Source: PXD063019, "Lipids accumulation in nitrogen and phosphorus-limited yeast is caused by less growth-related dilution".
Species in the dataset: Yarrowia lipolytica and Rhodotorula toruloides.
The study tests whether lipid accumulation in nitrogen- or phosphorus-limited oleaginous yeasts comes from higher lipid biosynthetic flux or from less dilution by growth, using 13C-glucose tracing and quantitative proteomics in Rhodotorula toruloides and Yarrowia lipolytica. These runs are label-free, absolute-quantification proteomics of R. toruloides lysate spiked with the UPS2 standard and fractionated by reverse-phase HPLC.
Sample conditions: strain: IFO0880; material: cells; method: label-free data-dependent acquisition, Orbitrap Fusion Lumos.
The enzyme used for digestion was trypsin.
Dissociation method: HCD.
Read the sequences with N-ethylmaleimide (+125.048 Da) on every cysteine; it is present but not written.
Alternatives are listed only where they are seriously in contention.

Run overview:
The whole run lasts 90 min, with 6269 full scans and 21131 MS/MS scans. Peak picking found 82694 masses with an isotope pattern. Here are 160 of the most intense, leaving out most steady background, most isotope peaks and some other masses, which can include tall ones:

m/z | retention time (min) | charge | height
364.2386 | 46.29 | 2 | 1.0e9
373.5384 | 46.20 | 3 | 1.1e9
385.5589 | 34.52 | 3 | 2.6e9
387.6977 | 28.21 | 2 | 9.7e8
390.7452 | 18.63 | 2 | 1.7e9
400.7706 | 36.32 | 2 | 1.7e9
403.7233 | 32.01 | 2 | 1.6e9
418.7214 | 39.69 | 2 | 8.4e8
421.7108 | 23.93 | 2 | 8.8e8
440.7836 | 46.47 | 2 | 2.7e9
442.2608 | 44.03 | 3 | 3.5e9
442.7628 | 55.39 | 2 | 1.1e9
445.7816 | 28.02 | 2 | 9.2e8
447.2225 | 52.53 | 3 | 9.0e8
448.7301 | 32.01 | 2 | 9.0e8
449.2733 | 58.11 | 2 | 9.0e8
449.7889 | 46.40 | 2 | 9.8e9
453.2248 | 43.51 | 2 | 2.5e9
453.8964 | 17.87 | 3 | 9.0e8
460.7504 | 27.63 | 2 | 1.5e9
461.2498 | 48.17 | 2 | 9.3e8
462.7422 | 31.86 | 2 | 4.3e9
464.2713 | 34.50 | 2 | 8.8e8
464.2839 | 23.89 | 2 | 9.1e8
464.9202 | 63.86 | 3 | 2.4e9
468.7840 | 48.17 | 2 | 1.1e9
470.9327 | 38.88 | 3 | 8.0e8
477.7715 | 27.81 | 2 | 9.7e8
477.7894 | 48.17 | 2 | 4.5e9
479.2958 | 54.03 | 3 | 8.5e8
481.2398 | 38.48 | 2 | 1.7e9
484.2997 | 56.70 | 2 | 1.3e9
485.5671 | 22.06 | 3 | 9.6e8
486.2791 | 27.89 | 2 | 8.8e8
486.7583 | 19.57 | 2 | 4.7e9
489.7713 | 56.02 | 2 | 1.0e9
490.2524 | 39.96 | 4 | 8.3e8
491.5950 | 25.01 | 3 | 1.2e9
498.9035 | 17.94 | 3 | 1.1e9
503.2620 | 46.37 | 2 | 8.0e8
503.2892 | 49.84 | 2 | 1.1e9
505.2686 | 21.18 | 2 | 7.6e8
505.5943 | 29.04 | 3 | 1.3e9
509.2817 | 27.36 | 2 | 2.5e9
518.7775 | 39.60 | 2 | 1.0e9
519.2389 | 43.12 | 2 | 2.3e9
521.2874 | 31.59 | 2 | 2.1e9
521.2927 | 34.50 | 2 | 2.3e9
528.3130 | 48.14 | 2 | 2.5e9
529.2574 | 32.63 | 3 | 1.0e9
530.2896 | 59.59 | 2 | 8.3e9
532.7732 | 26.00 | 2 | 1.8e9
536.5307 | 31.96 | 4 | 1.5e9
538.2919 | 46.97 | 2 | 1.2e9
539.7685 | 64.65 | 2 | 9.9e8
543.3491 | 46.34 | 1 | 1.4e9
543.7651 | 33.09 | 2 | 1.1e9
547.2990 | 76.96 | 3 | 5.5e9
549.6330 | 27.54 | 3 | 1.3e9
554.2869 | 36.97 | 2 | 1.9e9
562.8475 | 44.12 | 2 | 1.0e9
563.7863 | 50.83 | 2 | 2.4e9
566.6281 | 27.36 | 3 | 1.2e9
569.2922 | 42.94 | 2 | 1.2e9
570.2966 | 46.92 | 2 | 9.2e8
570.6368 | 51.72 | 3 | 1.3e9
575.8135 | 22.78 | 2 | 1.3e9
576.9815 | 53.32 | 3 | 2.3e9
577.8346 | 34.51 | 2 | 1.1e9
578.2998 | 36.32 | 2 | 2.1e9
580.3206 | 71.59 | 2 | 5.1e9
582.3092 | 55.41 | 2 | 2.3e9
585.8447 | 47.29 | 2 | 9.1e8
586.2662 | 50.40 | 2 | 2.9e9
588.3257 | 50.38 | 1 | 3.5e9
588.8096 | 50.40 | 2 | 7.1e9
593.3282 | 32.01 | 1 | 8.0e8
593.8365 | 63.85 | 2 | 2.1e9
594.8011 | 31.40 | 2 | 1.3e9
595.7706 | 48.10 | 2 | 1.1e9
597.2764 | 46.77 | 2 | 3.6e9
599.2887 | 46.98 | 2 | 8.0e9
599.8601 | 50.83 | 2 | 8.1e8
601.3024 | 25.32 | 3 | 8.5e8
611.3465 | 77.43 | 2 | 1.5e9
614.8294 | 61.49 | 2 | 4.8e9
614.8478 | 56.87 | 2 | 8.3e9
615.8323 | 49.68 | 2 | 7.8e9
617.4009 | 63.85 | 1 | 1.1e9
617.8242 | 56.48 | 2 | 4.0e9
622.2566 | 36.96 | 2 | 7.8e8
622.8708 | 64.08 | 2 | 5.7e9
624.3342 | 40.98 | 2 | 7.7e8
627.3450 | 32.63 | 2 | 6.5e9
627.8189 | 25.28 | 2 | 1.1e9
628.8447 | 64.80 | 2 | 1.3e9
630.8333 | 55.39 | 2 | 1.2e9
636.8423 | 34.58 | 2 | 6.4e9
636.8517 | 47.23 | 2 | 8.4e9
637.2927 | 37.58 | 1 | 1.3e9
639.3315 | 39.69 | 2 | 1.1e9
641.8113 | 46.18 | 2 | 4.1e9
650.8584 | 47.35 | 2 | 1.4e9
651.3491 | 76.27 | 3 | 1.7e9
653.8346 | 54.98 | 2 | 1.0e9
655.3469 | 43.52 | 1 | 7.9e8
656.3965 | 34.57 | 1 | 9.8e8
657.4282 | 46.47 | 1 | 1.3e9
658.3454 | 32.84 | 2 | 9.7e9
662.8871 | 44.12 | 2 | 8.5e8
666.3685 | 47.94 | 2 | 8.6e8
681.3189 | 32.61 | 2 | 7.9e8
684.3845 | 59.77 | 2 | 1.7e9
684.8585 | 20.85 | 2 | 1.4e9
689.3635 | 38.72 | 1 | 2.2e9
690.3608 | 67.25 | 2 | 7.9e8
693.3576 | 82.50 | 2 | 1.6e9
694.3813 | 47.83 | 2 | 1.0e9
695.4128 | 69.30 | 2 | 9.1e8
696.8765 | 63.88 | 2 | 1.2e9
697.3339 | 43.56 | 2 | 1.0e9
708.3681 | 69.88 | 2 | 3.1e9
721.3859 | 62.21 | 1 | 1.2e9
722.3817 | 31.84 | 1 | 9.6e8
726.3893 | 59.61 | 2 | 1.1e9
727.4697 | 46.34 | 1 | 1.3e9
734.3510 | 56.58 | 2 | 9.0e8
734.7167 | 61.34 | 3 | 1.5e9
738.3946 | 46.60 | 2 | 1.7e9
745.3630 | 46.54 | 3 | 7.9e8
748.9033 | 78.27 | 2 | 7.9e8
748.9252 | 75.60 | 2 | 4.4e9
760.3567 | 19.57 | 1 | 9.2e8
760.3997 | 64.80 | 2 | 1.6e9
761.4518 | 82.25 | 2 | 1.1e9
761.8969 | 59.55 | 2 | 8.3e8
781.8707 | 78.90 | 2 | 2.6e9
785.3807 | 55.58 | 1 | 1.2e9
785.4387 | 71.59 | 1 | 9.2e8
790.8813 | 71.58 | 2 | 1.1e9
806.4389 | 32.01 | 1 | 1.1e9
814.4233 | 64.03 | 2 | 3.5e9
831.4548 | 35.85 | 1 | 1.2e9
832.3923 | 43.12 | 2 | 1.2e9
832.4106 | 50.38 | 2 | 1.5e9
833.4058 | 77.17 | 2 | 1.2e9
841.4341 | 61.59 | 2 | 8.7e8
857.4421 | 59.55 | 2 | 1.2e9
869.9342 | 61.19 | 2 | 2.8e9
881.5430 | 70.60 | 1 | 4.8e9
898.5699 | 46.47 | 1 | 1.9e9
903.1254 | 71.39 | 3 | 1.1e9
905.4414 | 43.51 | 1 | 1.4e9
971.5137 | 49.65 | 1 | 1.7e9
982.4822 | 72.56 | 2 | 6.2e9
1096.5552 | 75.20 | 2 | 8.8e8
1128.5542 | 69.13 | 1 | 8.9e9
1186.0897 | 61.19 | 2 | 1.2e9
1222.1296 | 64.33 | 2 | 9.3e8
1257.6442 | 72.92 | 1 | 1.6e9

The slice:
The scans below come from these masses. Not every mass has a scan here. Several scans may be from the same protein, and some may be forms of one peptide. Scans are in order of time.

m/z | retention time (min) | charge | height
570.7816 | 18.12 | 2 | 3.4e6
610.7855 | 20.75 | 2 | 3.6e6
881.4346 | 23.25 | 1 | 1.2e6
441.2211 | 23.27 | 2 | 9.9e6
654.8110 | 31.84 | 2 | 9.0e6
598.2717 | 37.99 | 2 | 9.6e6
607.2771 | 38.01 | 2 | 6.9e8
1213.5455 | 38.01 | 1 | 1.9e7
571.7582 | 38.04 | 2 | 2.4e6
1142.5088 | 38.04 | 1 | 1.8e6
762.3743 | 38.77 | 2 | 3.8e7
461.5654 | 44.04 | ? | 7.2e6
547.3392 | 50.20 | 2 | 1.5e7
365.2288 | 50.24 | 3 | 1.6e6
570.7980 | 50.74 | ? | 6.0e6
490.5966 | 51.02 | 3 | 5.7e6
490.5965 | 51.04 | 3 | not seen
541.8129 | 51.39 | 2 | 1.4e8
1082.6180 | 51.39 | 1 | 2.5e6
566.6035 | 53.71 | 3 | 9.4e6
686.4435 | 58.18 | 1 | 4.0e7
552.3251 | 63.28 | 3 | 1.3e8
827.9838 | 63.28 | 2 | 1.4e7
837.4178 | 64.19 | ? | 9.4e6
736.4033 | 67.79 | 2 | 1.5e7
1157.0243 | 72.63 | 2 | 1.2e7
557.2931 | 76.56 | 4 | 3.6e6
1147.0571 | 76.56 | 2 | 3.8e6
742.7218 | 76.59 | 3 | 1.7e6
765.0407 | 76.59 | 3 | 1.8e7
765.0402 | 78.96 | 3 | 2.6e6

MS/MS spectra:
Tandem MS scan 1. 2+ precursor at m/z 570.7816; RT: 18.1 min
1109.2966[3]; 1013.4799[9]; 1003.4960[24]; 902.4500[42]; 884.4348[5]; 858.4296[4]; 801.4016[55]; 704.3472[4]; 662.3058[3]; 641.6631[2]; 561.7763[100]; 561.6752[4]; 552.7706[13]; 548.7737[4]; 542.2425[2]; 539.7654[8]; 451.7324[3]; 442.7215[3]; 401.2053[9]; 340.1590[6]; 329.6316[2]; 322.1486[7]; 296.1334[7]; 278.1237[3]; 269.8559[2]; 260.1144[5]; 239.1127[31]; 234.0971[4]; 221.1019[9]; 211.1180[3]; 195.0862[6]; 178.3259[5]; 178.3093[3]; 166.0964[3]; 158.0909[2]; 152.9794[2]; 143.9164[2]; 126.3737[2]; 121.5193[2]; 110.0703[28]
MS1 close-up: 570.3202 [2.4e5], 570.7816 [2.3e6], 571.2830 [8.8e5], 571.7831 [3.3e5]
Top hit: HTTPGGQVMGR
Posterior probability: 0.80
Assignments: imm(H) 110.07, y1-NH3 158.09, a2 211.12, b2-H2O 221.10, b2 239.11, b3-H2O 322.15, b3 340.16, y8^2 401.21, y9-H2O^2 442.72, y9^2 451.73, parent-H2O^2 561.78, y7 704.35, y8 801.40, y9-H2O 884.43, y9 902.45, y10 1003.50

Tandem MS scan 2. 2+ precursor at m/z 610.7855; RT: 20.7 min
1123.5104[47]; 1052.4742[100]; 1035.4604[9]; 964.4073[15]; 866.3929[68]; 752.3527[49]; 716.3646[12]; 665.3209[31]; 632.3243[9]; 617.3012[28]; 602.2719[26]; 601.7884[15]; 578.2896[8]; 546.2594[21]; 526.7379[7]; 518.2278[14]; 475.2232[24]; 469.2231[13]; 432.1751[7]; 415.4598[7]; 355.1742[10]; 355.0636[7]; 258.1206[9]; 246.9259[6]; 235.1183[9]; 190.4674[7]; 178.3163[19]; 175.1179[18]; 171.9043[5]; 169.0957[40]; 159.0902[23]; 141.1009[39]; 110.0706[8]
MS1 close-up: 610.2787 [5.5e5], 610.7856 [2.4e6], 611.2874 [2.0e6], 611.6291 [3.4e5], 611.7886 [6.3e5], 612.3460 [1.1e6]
Top hit: PAWNSSTNSTR
Posterior probability: 0.99
Assignments: a2 141.10, imm(W) 159.09, b2 169.10, y1 175.12, b3 355.17, b4 469.22, y9-NH3^2 518.23, y9^2 526.74, y5 578.29, parent-H2O^2 601.79, parent-NH3^2 602.27, y6 665.32, y7 752.35, y8 866.39, y9-NH3 1035.46, y9 1052.47, y10 1123.51

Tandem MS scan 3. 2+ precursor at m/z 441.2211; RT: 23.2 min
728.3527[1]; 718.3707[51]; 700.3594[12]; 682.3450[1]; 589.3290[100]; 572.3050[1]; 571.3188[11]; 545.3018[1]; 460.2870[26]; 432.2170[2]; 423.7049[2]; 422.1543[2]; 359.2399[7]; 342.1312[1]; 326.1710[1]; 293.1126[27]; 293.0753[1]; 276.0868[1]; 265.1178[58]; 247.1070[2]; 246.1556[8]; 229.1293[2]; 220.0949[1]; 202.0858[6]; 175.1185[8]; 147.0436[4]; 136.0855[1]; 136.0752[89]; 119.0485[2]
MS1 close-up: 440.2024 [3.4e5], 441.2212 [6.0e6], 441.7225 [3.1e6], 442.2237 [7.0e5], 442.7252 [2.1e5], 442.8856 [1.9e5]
Top hit: YEETLAR
Posterior probability: 0.99
Assignments: imm(Y) 136.08, y1 175.12, y2-NH3 229.13, y2 246.16, a2 265.12, b2 293.11, y3 359.24, b3 422.15, parent-H2O^2 432.22, y4 460.29, y5-H2O 571.32, y5-NH3 572.31, y5 589.33, y6-H2O 700.36, y6 718.37

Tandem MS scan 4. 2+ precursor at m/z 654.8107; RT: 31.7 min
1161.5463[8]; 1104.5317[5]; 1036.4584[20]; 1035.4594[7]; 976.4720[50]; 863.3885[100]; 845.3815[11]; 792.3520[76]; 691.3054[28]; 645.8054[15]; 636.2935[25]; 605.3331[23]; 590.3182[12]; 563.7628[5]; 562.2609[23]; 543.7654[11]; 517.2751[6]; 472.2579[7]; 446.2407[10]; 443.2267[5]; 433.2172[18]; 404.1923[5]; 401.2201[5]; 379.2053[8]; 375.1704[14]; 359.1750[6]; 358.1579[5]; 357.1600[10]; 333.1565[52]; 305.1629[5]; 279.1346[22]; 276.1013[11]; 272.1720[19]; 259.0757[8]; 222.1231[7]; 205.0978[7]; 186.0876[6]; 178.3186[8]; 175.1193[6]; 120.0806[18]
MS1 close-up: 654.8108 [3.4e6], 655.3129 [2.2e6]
Top hit: FGQLATEEGGSGR
Posterior probability: 0.99
Assignments: imm(F) 120.08, y1 175.12, internal GQ 186.09, b2 205.10, a3 305.16, b3 333.16, y5 433.22, b4 446.24, b5 517.28, y11-H2O^2 543.77, y6 562.26, parent-H2O^2 645.81, y7 691.31, y8 792.35, y9-H2O 845.38, y9 863.39, y10 976.47, y11 1104.53, y12 1161.55

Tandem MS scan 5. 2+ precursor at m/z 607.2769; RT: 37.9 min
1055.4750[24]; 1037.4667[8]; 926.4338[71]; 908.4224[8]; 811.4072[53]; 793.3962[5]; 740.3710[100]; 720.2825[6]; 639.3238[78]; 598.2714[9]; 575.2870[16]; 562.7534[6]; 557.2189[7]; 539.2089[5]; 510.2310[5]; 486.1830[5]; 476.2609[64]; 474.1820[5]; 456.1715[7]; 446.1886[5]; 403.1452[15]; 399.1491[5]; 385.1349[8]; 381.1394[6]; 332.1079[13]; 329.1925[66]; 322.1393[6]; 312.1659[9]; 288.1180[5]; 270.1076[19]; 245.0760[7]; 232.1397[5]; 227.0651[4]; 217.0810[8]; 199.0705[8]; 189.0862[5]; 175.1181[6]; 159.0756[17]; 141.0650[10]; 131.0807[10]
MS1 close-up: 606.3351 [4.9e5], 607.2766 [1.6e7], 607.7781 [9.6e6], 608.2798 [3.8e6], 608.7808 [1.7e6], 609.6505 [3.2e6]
Top hit: ASEDATYFPGR
Posterior probability: 0.99
Assignments: a2 131.08, b2-H2O 141.07, b2 159.08, y1 175.12, internal SE-CO 189.09, internal SE-H2O 199.07, internal SE 217.08, internal ED-H2O 227.07, y2 232.14, internal ED 245.08, b3-H2O 270.11, b3 288.12, y3-NH3 312.17, y3 329.19, internal SED 332.11, b4-H2O 385.13, b4 403.15, a5 446.19, b5-H2O 456.17, b5 474.18, y4 476.26, b6-H2O 557.22, y10-H2O^2 562.75, parent-H2O^2 598.27, y5 639.32, b7-H2O 720.28, y6 740.37, y7-H2O 793.40, y7 811.41, y8-H2O 908.42, y8 926.43, y9-H2O 1037.47, y9 1055.48

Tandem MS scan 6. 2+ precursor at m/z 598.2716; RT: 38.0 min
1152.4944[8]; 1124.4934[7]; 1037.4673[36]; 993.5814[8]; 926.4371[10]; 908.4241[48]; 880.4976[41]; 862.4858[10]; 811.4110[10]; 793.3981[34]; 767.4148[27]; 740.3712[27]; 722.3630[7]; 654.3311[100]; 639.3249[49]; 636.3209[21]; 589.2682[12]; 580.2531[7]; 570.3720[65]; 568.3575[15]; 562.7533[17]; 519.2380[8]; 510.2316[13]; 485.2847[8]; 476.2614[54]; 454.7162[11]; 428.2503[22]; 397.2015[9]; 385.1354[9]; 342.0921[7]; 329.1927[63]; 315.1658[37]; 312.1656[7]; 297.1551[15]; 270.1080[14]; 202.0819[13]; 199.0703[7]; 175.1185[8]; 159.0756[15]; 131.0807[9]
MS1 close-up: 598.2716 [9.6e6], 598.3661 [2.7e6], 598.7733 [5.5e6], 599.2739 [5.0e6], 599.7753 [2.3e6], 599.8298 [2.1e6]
Against scan 5, the neutral mass is about 18.01 Da lighter. Shared peaks include that scan's b2, y1, y3, y4, y5, y6 and y7. Shifted by that mass: that scan's b4 to 385.14, y8 to 908.42, y9 to 1037.47.
Top hit: ASED[Dehydrated]ATYFPGR
Posterior probability: 0.80
Alternative assignments: ASEDAT[Dehydrated]YFPGR 0.05
The peaks do not settle the modification site.
Assignments, taking the likeliest candidate: a2 131.08, b2 159.08, y1 175.12, b3-H2O 270.11, y3-NH3 312.17, y3 329.19, b4 385.14, y7-H2O^2 397.20, y8^2 454.72, y4 476.26, y9-H2O^2 510.23, y9^2 519.24, y10^2 562.75, parent-H2O^2 589.27, y5 639.32, y6-H2O 722.36, y6 740.37, y7-H2O 793.40, y7 811.41, y8 908.42, y9 1037.47, y10 1124.49

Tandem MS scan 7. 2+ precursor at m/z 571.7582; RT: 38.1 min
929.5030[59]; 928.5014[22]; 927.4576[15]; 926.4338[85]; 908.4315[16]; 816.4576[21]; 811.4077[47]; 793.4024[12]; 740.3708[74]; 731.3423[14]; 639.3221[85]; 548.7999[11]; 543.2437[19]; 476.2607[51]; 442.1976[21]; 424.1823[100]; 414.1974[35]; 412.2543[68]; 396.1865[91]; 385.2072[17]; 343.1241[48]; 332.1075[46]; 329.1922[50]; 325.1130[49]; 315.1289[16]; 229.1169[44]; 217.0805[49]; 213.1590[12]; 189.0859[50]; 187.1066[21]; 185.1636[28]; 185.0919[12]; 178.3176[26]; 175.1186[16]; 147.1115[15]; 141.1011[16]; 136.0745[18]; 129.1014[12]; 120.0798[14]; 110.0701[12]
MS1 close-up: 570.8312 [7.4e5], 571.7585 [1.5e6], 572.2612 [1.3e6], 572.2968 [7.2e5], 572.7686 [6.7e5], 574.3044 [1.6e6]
Relative to scan 5, this peptide measures about 71.04 Da lighter. The two peak together, so the shorter may have broken off the longer in the ion source. Recurring here: that scan's y1, y3, y4, y5, y6, y7 and y8. Moved by the same mass: that scan's b3 to 217.08 (b2 here), b4 to 332.11 (b3 here).
Top hit: SEDATYFPGR
Posterior probability: 0.99
Assignments: imm(F) 120.08, imm(Y) 136.07, y1 175.12, a2 189.09, b2 217.08, y3 329.19, b3 332.11, y4 476.26, y5 639.32, y6 740.37, y7-H2O 793.40, y7 811.41, y8-H2O 908.43, y8 926.43

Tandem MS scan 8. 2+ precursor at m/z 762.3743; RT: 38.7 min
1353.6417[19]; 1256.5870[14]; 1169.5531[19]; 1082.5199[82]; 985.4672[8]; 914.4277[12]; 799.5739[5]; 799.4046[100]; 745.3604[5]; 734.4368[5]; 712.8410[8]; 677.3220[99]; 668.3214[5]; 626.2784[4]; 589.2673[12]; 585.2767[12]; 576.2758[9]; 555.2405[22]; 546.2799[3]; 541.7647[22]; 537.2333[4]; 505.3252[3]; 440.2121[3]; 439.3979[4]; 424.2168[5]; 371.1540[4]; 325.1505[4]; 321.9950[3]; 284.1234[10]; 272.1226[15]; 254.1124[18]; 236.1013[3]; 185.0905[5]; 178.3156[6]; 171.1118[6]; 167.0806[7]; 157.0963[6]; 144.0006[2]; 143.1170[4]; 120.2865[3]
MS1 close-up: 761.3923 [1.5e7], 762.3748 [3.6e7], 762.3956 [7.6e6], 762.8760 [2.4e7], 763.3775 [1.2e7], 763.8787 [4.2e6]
Top hit: VAPSSPADPLGGENGR
Posterior probability: 0.99
Assignments: a2 143.12, internal PS-CO 157.10, internal PS-H2O 167.08, b2 171.11, internal PS 185.09, internal PSS-H2O 254.11, internal PSS 272.12, internal PAD 284.12, internal SPAD 371.15, b5-H2O 424.22, internal PSSPA 440.21, y11^2 541.76, internal PSSPAD 555.24, y12-H2O^2 576.28, y12^2 585.28, y6 589.27, y14-H2O^2 668.32, y14^2 677.32, y15^2 712.84, y8 799.40, y9 914.43, y10 985.47, y11 1082.52, y12 1169.55, y13 1256.59, y14 1353.64

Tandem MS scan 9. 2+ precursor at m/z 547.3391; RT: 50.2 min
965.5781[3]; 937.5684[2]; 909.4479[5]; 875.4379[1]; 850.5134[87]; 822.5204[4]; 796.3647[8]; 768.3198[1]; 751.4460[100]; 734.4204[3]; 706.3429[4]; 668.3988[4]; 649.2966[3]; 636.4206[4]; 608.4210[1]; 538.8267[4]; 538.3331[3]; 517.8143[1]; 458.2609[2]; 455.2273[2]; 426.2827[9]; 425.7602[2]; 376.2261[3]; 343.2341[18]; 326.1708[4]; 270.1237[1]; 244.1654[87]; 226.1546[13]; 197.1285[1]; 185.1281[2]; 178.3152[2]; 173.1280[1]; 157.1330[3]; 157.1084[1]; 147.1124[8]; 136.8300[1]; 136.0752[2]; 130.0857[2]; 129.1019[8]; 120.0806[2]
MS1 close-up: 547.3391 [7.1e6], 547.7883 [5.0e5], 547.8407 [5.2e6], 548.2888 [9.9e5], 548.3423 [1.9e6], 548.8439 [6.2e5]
Top hit: RLGVPIDVPK
Posterior probability: 0.99
Assignments: y1-H2O 129.10, y1-NH3 130.09, y1 147.11, internal VP 197.13, y2-H2O 226.15, y2 244.17, internal PID 326.17, y3 343.23, b7^2 376.23, b8^2 425.76, b4 426.28, y4 458.26, parent-H2O^2 538.33, parent-NH3^2 538.83, a6 608.42, b6 636.42, y6 668.40, b7-NH3 734.42, b7 751.45, a8 822.52, b8 850.51, y9 937.57

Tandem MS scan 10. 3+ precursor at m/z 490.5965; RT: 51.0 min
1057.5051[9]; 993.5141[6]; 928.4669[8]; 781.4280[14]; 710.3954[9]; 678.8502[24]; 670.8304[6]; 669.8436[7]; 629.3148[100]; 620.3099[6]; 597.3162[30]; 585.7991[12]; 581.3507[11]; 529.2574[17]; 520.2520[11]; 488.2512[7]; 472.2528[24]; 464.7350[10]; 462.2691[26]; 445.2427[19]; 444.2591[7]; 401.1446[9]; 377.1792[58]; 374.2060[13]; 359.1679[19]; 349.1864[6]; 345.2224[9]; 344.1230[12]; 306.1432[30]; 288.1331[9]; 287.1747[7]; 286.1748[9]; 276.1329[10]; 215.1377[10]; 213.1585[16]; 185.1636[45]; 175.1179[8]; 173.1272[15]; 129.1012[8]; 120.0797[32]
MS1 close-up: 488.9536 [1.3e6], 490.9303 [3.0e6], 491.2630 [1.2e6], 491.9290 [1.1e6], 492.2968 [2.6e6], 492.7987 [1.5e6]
Top hit: IVSLEM[Oxidation]AEHVGIR
Posterior probability: 0.99
Assignments: y1 175.12, a2 185.16, b2 213.16, y3 345.22, y8^2 464.74, y9-H2O^2 520.25, y9^2 529.26, y5 581.35, y10^2 585.80, y11-CH4SO^2 597.32, y11-H2O^2 620.31, y11^2 629.31, y12-H2O^2 669.84, y12^2 678.85, y6 710.40, y7 781.43, y8 928.47, y9-CH4SO 993.51, y9 1057.51

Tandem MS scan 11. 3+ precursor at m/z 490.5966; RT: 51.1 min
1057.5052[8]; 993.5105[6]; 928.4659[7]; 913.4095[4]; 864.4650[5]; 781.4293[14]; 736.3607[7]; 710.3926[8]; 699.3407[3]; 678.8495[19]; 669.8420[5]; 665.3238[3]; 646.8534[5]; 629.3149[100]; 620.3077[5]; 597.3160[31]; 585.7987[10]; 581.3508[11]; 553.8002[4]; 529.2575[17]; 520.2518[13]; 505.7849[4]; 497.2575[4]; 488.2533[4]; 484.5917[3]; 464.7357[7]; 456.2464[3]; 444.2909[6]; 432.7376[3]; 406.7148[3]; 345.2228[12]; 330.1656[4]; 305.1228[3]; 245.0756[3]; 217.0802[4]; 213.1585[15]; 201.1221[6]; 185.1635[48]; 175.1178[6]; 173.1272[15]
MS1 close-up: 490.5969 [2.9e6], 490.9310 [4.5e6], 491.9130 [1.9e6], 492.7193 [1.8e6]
Same precursor as scan 10 and at about the same time. Recurring here: scan 10's y7, y8, y8^2, y9, y9^2, y10^2, y11^2 and y12^2.
Top hit: IVSLEM[Oxidation]AEHVGIR
Posterior probability: 0.99
Assignments: internal SL-CO 173.13, y1 175.12, a2 185.16, internal SL 201.12, b2 213.16, internal SLE 330.17, y3 345.22, y8-CH4SO^2 432.74, y4 444.29, y8^2 464.74, parent-H2O^3 484.59, y9-CH4SO^2 497.26, y9-H2O^2 520.25, y9^2 529.26, y10-CH4SO^2 553.80, y5 581.35, y10^2 585.80, y11-CH4SO^2 597.32, y11-H2O^2 620.31, y11^2 629.31, y12-CH4SO^2 646.85, y12-H2O^2 669.84, y12^2 678.85, y6 710.39, y7 781.43, y8-CH4SO 864.47, y8 928.47, y9-CH4SO 993.51, y9 1057.51

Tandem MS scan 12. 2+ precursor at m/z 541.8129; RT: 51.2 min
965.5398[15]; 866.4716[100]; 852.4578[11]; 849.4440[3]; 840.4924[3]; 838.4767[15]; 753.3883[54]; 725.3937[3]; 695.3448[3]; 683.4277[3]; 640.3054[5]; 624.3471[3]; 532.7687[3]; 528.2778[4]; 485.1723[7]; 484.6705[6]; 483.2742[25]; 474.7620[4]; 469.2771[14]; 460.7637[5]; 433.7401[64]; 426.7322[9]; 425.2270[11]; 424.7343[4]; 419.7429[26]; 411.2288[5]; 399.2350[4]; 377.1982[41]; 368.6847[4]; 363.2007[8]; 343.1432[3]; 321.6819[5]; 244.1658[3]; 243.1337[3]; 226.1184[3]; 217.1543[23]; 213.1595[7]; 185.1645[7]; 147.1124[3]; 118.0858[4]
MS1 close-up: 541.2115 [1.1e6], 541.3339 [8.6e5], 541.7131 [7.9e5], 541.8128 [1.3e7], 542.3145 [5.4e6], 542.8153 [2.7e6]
Top hit: LEREPQLVV
Posterior probability: 0.99
Assignments: y1 118.09, internal LV-CO 185.16, internal LV 213.16, y2 217.15, internal PQ 226.12, b2 243.13, b6-NH3^2 368.68, b6^2 377.20, b3 399.24, b7-H2O^2 424.73, b7-NH3^2 425.23, b7^2 433.74, b8-NH3^2 474.76, b8^2 483.27, b4 528.28, a6 725.39, b6 753.39, a7 838.48, y7 840.49, b7-NH3 849.44, b7 866.47, b8 965.54

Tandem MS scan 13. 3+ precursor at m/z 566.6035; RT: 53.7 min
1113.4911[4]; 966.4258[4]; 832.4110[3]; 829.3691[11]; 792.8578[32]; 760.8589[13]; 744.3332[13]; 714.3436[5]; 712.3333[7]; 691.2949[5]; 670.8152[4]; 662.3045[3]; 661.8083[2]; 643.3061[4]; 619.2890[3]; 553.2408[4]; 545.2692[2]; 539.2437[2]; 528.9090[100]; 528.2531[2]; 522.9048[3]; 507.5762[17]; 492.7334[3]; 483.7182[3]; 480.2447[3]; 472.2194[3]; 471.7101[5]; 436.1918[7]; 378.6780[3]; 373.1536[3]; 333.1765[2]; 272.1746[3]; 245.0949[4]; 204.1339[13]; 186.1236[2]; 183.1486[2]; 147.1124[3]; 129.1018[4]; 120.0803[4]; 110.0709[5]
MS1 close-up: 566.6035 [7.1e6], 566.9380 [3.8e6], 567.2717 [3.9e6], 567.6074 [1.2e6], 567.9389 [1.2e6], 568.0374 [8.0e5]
Top hit: IPM[Oxidation]QVFHDAYFEGK
Posterior probability: 0.99
Assignments: imm(H) 110.07, imm(F) 120.08, y1-H2O 129.10, y1 147.11, a2 183.15, y2-H2O 186.12, y2 204.13, y3 333.18, internal PM[Oxidation]Q 373.15, internal PM[Oxidation]QV 472.22, y4 480.24, y8^2 483.72, b8^2 492.73, b9^2 528.25, y13^3 528.91, parent-CH4SO^3 545.27, internal PM[Oxidation]QVF 619.29, y5 643.31, y11-H2O^2 661.81, y11-NH3^2 662.30, y11^2 670.82, y12-CH4SO^2 712.33, y6 714.34, y12^2 744.33, y13-CH4SO^2 760.86, y13^2 792.86, y7 829.37, y8 966.43, y9 1113.49

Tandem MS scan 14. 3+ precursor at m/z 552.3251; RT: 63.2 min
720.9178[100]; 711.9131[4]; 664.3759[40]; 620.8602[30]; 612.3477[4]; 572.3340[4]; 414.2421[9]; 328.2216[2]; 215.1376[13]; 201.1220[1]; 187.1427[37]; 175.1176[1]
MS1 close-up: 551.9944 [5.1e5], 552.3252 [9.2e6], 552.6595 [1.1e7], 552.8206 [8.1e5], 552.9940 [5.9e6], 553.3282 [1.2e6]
Top hit: TILSPPLTSRPFVAR
Posterior probability: 0.90
Assignments: y1 175.12, a2 187.14, internal LS 201.12, b2 215.14, b3 328.22, y10^2 572.33, y11-NH3^2 612.35, y11^2 620.86, y12^2 664.38, y13-H2O^2 711.91, y13^2 720.92

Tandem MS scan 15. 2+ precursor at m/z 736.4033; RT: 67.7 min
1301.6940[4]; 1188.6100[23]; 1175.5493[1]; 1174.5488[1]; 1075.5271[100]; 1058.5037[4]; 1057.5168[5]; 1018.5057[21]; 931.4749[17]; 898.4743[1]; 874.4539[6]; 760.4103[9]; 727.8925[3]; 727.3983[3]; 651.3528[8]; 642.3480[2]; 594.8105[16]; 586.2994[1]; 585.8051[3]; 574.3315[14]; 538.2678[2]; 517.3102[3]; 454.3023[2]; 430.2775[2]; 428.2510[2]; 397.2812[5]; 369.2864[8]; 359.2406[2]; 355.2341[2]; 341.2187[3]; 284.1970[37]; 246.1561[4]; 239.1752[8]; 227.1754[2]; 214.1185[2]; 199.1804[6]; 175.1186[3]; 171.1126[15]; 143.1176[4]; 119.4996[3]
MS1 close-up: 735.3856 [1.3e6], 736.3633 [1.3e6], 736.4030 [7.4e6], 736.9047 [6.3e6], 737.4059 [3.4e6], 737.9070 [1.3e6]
Top hit: VALIGSGNWGSAIAR
Posterior probability: 0.99
Assignments: a2 143.12, b2 171.11, y1 175.12, internal LI-CO 199.18, internal LI 227.18, y2 246.16, b3 284.20, internal ALIG 355.23, y3 359.24, a4 369.29, b4 397.28, y4 430.28, b5 454.30, y5 517.31, y11^2 538.27, y6 574.33, y12-H2O^2 585.81, y12-NH3^2 586.30, y12^2 594.81, y13-H2O^2 642.35, y13^2 651.35, parent-H2O^2 727.40, parent-NH3^2 727.89, y7 760.41, y8 874.45, b9 898.47, y9 931.47, y10 1018.51, y11-H2O 1057.52, y11-NH3 1058.50, y11 1075.53, y12 1188.61, y13 1301.69

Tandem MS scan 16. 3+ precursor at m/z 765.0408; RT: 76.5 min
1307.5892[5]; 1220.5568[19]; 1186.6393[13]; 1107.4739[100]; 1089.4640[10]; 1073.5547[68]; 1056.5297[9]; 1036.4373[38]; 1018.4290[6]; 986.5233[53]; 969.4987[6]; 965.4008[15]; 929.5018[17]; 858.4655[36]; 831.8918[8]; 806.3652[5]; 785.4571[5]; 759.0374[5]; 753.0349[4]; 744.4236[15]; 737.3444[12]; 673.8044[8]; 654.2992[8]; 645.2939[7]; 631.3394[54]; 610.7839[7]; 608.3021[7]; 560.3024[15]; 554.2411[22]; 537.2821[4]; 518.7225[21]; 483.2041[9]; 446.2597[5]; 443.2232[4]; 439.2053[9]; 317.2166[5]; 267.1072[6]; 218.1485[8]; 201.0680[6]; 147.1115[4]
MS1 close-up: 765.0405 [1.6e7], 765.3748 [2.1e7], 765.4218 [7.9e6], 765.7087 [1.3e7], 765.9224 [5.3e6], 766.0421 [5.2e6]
Top hit: EHLDIECAALSGANIANEVAK
Posterior probability: 0.98
Assignments: y1 147.11, y2 218.15, b2 267.11, y3 317.22, y4 446.26, b7^2 483.20, b8^2 518.72, y11^2 537.28, b9^2 554.24, y5 560.30, b5 608.30, b10^2 610.78, y6 631.34, b11-H2O^2 645.29, b11^2 654.30, b12-H2O^2 673.80, b6 737.34, y7 744.42, parent-H2O^3 759.04, b15^2 831.89, y8 858.47, y9 929.50, b7 965.40, y10-NH3 969.50, y10 986.52, b8-H2O 1018.43, b8 1036.44, y11-NH3 1056.53, y11 1073.55, b9-H2O 1089.46, b9 1107.47, y12 1186.64, b10 1220.56, b11 1307.59

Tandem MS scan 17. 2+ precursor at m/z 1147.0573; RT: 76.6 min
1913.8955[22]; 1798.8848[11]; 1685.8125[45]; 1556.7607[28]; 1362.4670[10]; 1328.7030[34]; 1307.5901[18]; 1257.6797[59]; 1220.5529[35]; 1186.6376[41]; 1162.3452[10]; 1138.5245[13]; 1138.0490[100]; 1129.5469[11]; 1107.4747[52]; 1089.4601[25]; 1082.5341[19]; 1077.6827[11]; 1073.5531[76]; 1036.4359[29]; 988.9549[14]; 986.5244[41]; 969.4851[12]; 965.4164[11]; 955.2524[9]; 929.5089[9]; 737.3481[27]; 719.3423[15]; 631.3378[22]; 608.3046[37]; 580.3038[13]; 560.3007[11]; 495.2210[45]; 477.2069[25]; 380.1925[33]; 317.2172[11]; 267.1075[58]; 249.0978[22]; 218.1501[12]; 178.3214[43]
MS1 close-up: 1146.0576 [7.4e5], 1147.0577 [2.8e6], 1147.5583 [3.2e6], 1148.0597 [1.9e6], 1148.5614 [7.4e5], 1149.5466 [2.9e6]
The same neutral mass as scan 16, in a different charge state and at about the same time. Shared peaks include scan 16's y2, y3, y5, y6, y9, y10, y11 and y12.
Top hit: EHLDIECAALSGANIANEVAK
Posterior probability: 0.99
Assignments: y2 218.15, b2-H2O 249.10, b2 267.11, y3 317.22, b3 380.19, b4-H2O 477.21, b4 495.22, y5 560.30, a5 580.30, b5 608.30, y6 631.34, b6-H2O 719.34, b6 737.35, y9 929.51, b7 965.42, y10-NH3 969.49, y10 986.52, b18^2 988.95, b8 1036.44, y11 1073.55, y20^2 1082.53, b9-H2O 1089.46, b9 1107.47, parent-H2O^2 1138.05, parent-NH3^2 1138.52, y12 1186.64, b10 1220.55, y13 1257.68, b11 1307.59, y14 1328.70, y15 1556.76, y16 1685.81, y17 1798.88, y18 1913.90

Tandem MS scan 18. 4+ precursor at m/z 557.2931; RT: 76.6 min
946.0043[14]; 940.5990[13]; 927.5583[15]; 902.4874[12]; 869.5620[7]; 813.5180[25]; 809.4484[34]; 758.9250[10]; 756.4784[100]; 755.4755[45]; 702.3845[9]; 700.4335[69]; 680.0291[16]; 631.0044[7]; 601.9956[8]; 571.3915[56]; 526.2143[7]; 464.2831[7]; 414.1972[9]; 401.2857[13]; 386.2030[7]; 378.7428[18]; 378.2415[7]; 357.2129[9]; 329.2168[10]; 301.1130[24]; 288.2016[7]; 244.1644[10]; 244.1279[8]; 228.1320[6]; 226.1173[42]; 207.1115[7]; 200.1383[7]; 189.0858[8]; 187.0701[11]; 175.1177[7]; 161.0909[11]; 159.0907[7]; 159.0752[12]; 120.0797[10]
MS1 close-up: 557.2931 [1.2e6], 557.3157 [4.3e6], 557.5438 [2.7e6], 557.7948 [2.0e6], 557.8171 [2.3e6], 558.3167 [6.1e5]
Top hit: TSFSWTILRPGHLLDEEPK
Posterior probability: 0.90
Assignments: imm(F) 120.08, imm(W) 159.09, a2 161.09, b2 189.09, y2 244.16, y15^3 602.00, y16^3 631.00, y17^3 680.03, y12^2 702.38, y13^2 758.93, y14^2 809.45, y15^2 902.49, y16^2 946.00

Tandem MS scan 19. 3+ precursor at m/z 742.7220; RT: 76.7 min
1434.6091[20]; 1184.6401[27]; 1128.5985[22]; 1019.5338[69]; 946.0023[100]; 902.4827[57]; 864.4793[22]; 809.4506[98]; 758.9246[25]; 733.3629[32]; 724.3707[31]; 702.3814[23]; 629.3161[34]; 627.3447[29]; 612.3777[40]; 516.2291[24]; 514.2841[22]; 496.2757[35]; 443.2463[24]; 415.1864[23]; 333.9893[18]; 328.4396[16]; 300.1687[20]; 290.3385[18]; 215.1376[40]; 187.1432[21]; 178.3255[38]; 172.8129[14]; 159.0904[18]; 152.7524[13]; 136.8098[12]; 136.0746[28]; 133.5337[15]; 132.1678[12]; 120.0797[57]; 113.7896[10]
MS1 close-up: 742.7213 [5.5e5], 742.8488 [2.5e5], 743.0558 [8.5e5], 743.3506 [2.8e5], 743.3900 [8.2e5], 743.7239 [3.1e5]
The same neutral mass as scan 18, at another charge and at about the same time. Recurring here: scan 18's y12^2, y13^2, y14^2, y15^2 and y16^2.
Top hit: TSFSWTILRPGHLLDEEPK
Posterior probability: 0.90
Assignments: imm(F) 120.08, imm(W) 159.09, internal TI-CO 187.14, internal TI 215.14, y12^2 702.38, y13^2 758.92, y14^2 809.45, y15^2 902.48, y16^2 946.00, y17^2 1019.53

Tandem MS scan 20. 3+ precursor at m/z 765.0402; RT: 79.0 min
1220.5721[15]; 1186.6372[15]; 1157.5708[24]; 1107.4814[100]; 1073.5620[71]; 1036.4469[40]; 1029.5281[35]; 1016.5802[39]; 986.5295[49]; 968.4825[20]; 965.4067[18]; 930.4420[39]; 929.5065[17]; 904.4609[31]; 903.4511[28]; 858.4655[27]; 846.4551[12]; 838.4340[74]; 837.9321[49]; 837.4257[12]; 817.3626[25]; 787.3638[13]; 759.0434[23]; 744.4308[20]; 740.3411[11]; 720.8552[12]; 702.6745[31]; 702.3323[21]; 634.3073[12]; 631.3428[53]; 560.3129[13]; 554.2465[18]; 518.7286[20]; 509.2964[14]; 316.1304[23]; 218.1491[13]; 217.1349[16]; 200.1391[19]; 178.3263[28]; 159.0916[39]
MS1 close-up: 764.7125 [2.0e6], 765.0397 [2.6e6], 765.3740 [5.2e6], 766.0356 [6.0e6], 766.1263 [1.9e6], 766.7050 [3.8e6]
The same neutral mass as scan 17, at another charge, but 2 min later. Recurring here: scan 17's b10, y2, y5, y6, y9, y10, y11 and y12.
Top hit: EHLDIECAALSGANIANEVAK
Posterior probability: 0.99
Assignments: y2-H2O 200.14, y2 218.15, b8^2 518.73, b9^2 554.25, y5 560.31, y6 631.34, y7 744.43, parent-H2O^3 759.04, y8 858.47, y9 929.51, b7 965.41, y10 986.53, b8 1036.45, y11 1073.56, b9 1107.48, y12 1186.64, b10 1220.57

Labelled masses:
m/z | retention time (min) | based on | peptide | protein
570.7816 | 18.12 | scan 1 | HTTPGGQVMGR (uncertain) | BY PROTMAP: gi|647395139|emb|CDR36340.1| RHTO0S02e00650g1_1 [Rhodosporidium toruloides] (A0A0K3CR44), if the peptide is right
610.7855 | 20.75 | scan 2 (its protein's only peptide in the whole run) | PAWNSSTNSTR | SET domain-containing protein (A0A0K3CEZ4) (rests on one peptide)
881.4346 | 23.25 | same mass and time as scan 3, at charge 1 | YEETLAR | BY PROTMAP: gi|647395139|emb|CDR36340.1| RHTO0S02e00650g1_1 [Rhodosporidium toruloides] (A0A0K3CR44)
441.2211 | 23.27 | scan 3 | YEETLAR | BY PROTMAP: gi|647395139|emb|CDR36340.1| RHTO0S02e00650g1_1 [Rhodosporidium toruloides] (A0A0K3CR44)
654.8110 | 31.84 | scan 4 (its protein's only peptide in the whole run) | FGQLATEEGGSGR | non-specific serine/threonine protein kinase (A0A0K3C9W8) (rests on one peptide)
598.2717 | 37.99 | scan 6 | ASED[Dehydrated]ATYFPGR (site uncertain) | phenylalanine--tRNA ligase (A0A0K3CC46)
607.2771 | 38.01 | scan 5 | ASEDATYFPGR | phenylalanine--tRNA ligase (A0A0K3CC46)
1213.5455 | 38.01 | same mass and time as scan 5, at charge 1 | ASEDATYFPGR | phenylalanine--tRNA ligase (A0A0K3CC46)
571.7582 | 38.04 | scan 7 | SEDATYFPGR | phenylalanine--tRNA ligase (A0A0K3CC46)
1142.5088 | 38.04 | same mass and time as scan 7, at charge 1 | SEDATYFPGR | phenylalanine--tRNA ligase (A0A0K3CC46)
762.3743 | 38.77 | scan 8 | VAPSSPADPLGGENGR | BY PROTMAP: gi|647395139|emb|CDR36340.1| RHTO0S02e00650g1_1 [Rhodosporidium toruloides] (A0A0K3CR44)
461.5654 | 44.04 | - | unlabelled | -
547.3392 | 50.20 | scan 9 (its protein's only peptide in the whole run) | RLGVPIDVPK | RHTO0S04e06832g1_1 (A0A061APX9) (rests on one peptide)
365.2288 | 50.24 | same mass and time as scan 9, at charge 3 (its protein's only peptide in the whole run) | RLGVPIDVPK | RHTO0S04e06832g1_1 (A0A061APX9) (rests on one peptide)
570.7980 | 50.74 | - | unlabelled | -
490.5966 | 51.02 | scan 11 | IVSLEM[Oxidation]AEHVGIR | sphingolipid C(9)-methyltransferase (A0A0K3CNN6)
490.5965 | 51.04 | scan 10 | IVSLEM[Oxidation]AEHVGIR | sphingolipid C(9)-methyltransferase (A0A0K3CNN6)
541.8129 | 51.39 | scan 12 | LEREPQLVV | sphingolipid C(9)-methyltransferase (A0A0K3CNN6)
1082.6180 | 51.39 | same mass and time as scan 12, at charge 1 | LEREPQLVV | sphingolipid C(9)-methyltransferase (A0A0K3CNN6)
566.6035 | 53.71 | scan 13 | IPM[Oxidation]QVFHDAYFEGK | sphingolipid C(9)-methyltransferase (A0A0K3CNN6)
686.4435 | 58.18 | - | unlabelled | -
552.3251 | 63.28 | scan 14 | TILSPPLTSRPFVAR | phenylalanine--tRNA ligase (A0A0K3CC46)
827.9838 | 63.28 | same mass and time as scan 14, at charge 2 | TILSPPLTSRPFVAR | phenylalanine--tRNA ligase (A0A0K3CC46)
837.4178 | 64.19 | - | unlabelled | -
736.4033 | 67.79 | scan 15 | VALIGSGNWGSAIAR | Glycerol-3-phosphate dehydrogenase [NAD(+)] (A0A0K3CDD5)
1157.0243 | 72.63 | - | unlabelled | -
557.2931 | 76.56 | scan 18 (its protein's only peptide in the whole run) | TSFSWTILRPGHLLDEEPK | BY PROTMAP: gi|472588149|gb|EMS25621.1| NAD dependent oxidoreductase [Rhodosporidium toruloides NP11] gi|647395935|emb|CDR37846.1| RHTO0S03e00276g1_1 [Rhodosporidium toruloides] (A0A0K3CI78) (rests on one peptide)
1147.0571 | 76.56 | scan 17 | EHLDIECAALSGANIANEVAK | Glycerol-3-phosphate dehydrogenase [NAD(+)] (A0A0K3CDD5)
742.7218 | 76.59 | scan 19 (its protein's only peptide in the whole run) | TSFSWTILRPGHLLDEEPK | BY PROTMAP: gi|472588149|gb|EMS25621.1| NAD dependent oxidoreductase [Rhodosporidium toruloides NP11] gi|647395935|emb|CDR37846.1| RHTO0S03e00276g1_1 [Rhodosporidium toruloides] (A0A0K3CI78) (rests on one peptide)
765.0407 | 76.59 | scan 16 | EHLDIECAALSGANIANEVAK | Glycerol-3-phosphate dehydrogenase [NAD(+)] (A0A0K3CDD5)
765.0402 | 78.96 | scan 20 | EHLDIECAALSGANIANEVAK | Glycerol-3-phosphate dehydrogenase [NAD(+)] (A0A0K3CDD5)

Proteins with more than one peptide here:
- Scans 3 and 8: 2 peptides of BY PROTMAP: gi|647395139|emb|CDR36340.1| RHTO0S02e00650g1_1 [Rhodosporidium toruloides] (FGENESH: predicted gene_17.187, A0A0K3CR44). These scans cover residues 535-541 and 642-657 of its 701 residues. Scan 1 may belong here too.
- Scans 5, 6, 7 and 14: 3 peptides of phenylalanine--tRNA ligase (FGENESH: predicted gene_3.437, A0A0K3CC46). These scans cover residues 738-752 and 1001-1011 of its 1136 residues.
- Scans 10, 11, 12 and 13: 3 peptides of sphingolipid C(9)-methyltransferase (FGENESH: predicted gene_12.116, A0A0K3CNN6). These scans cover residues 120-133, 309-321 and 476-484 of its 484 residues.
- Scans 15, 16, 17 and 20: 2 peptides of Glycerol-3-phosphate dehydrogenase [NAD(+)] (FGENESH: predicted gene_2.221, A0A0K3CDD5). These scans cover residues 14-28 and 147-167 of its 351 residues.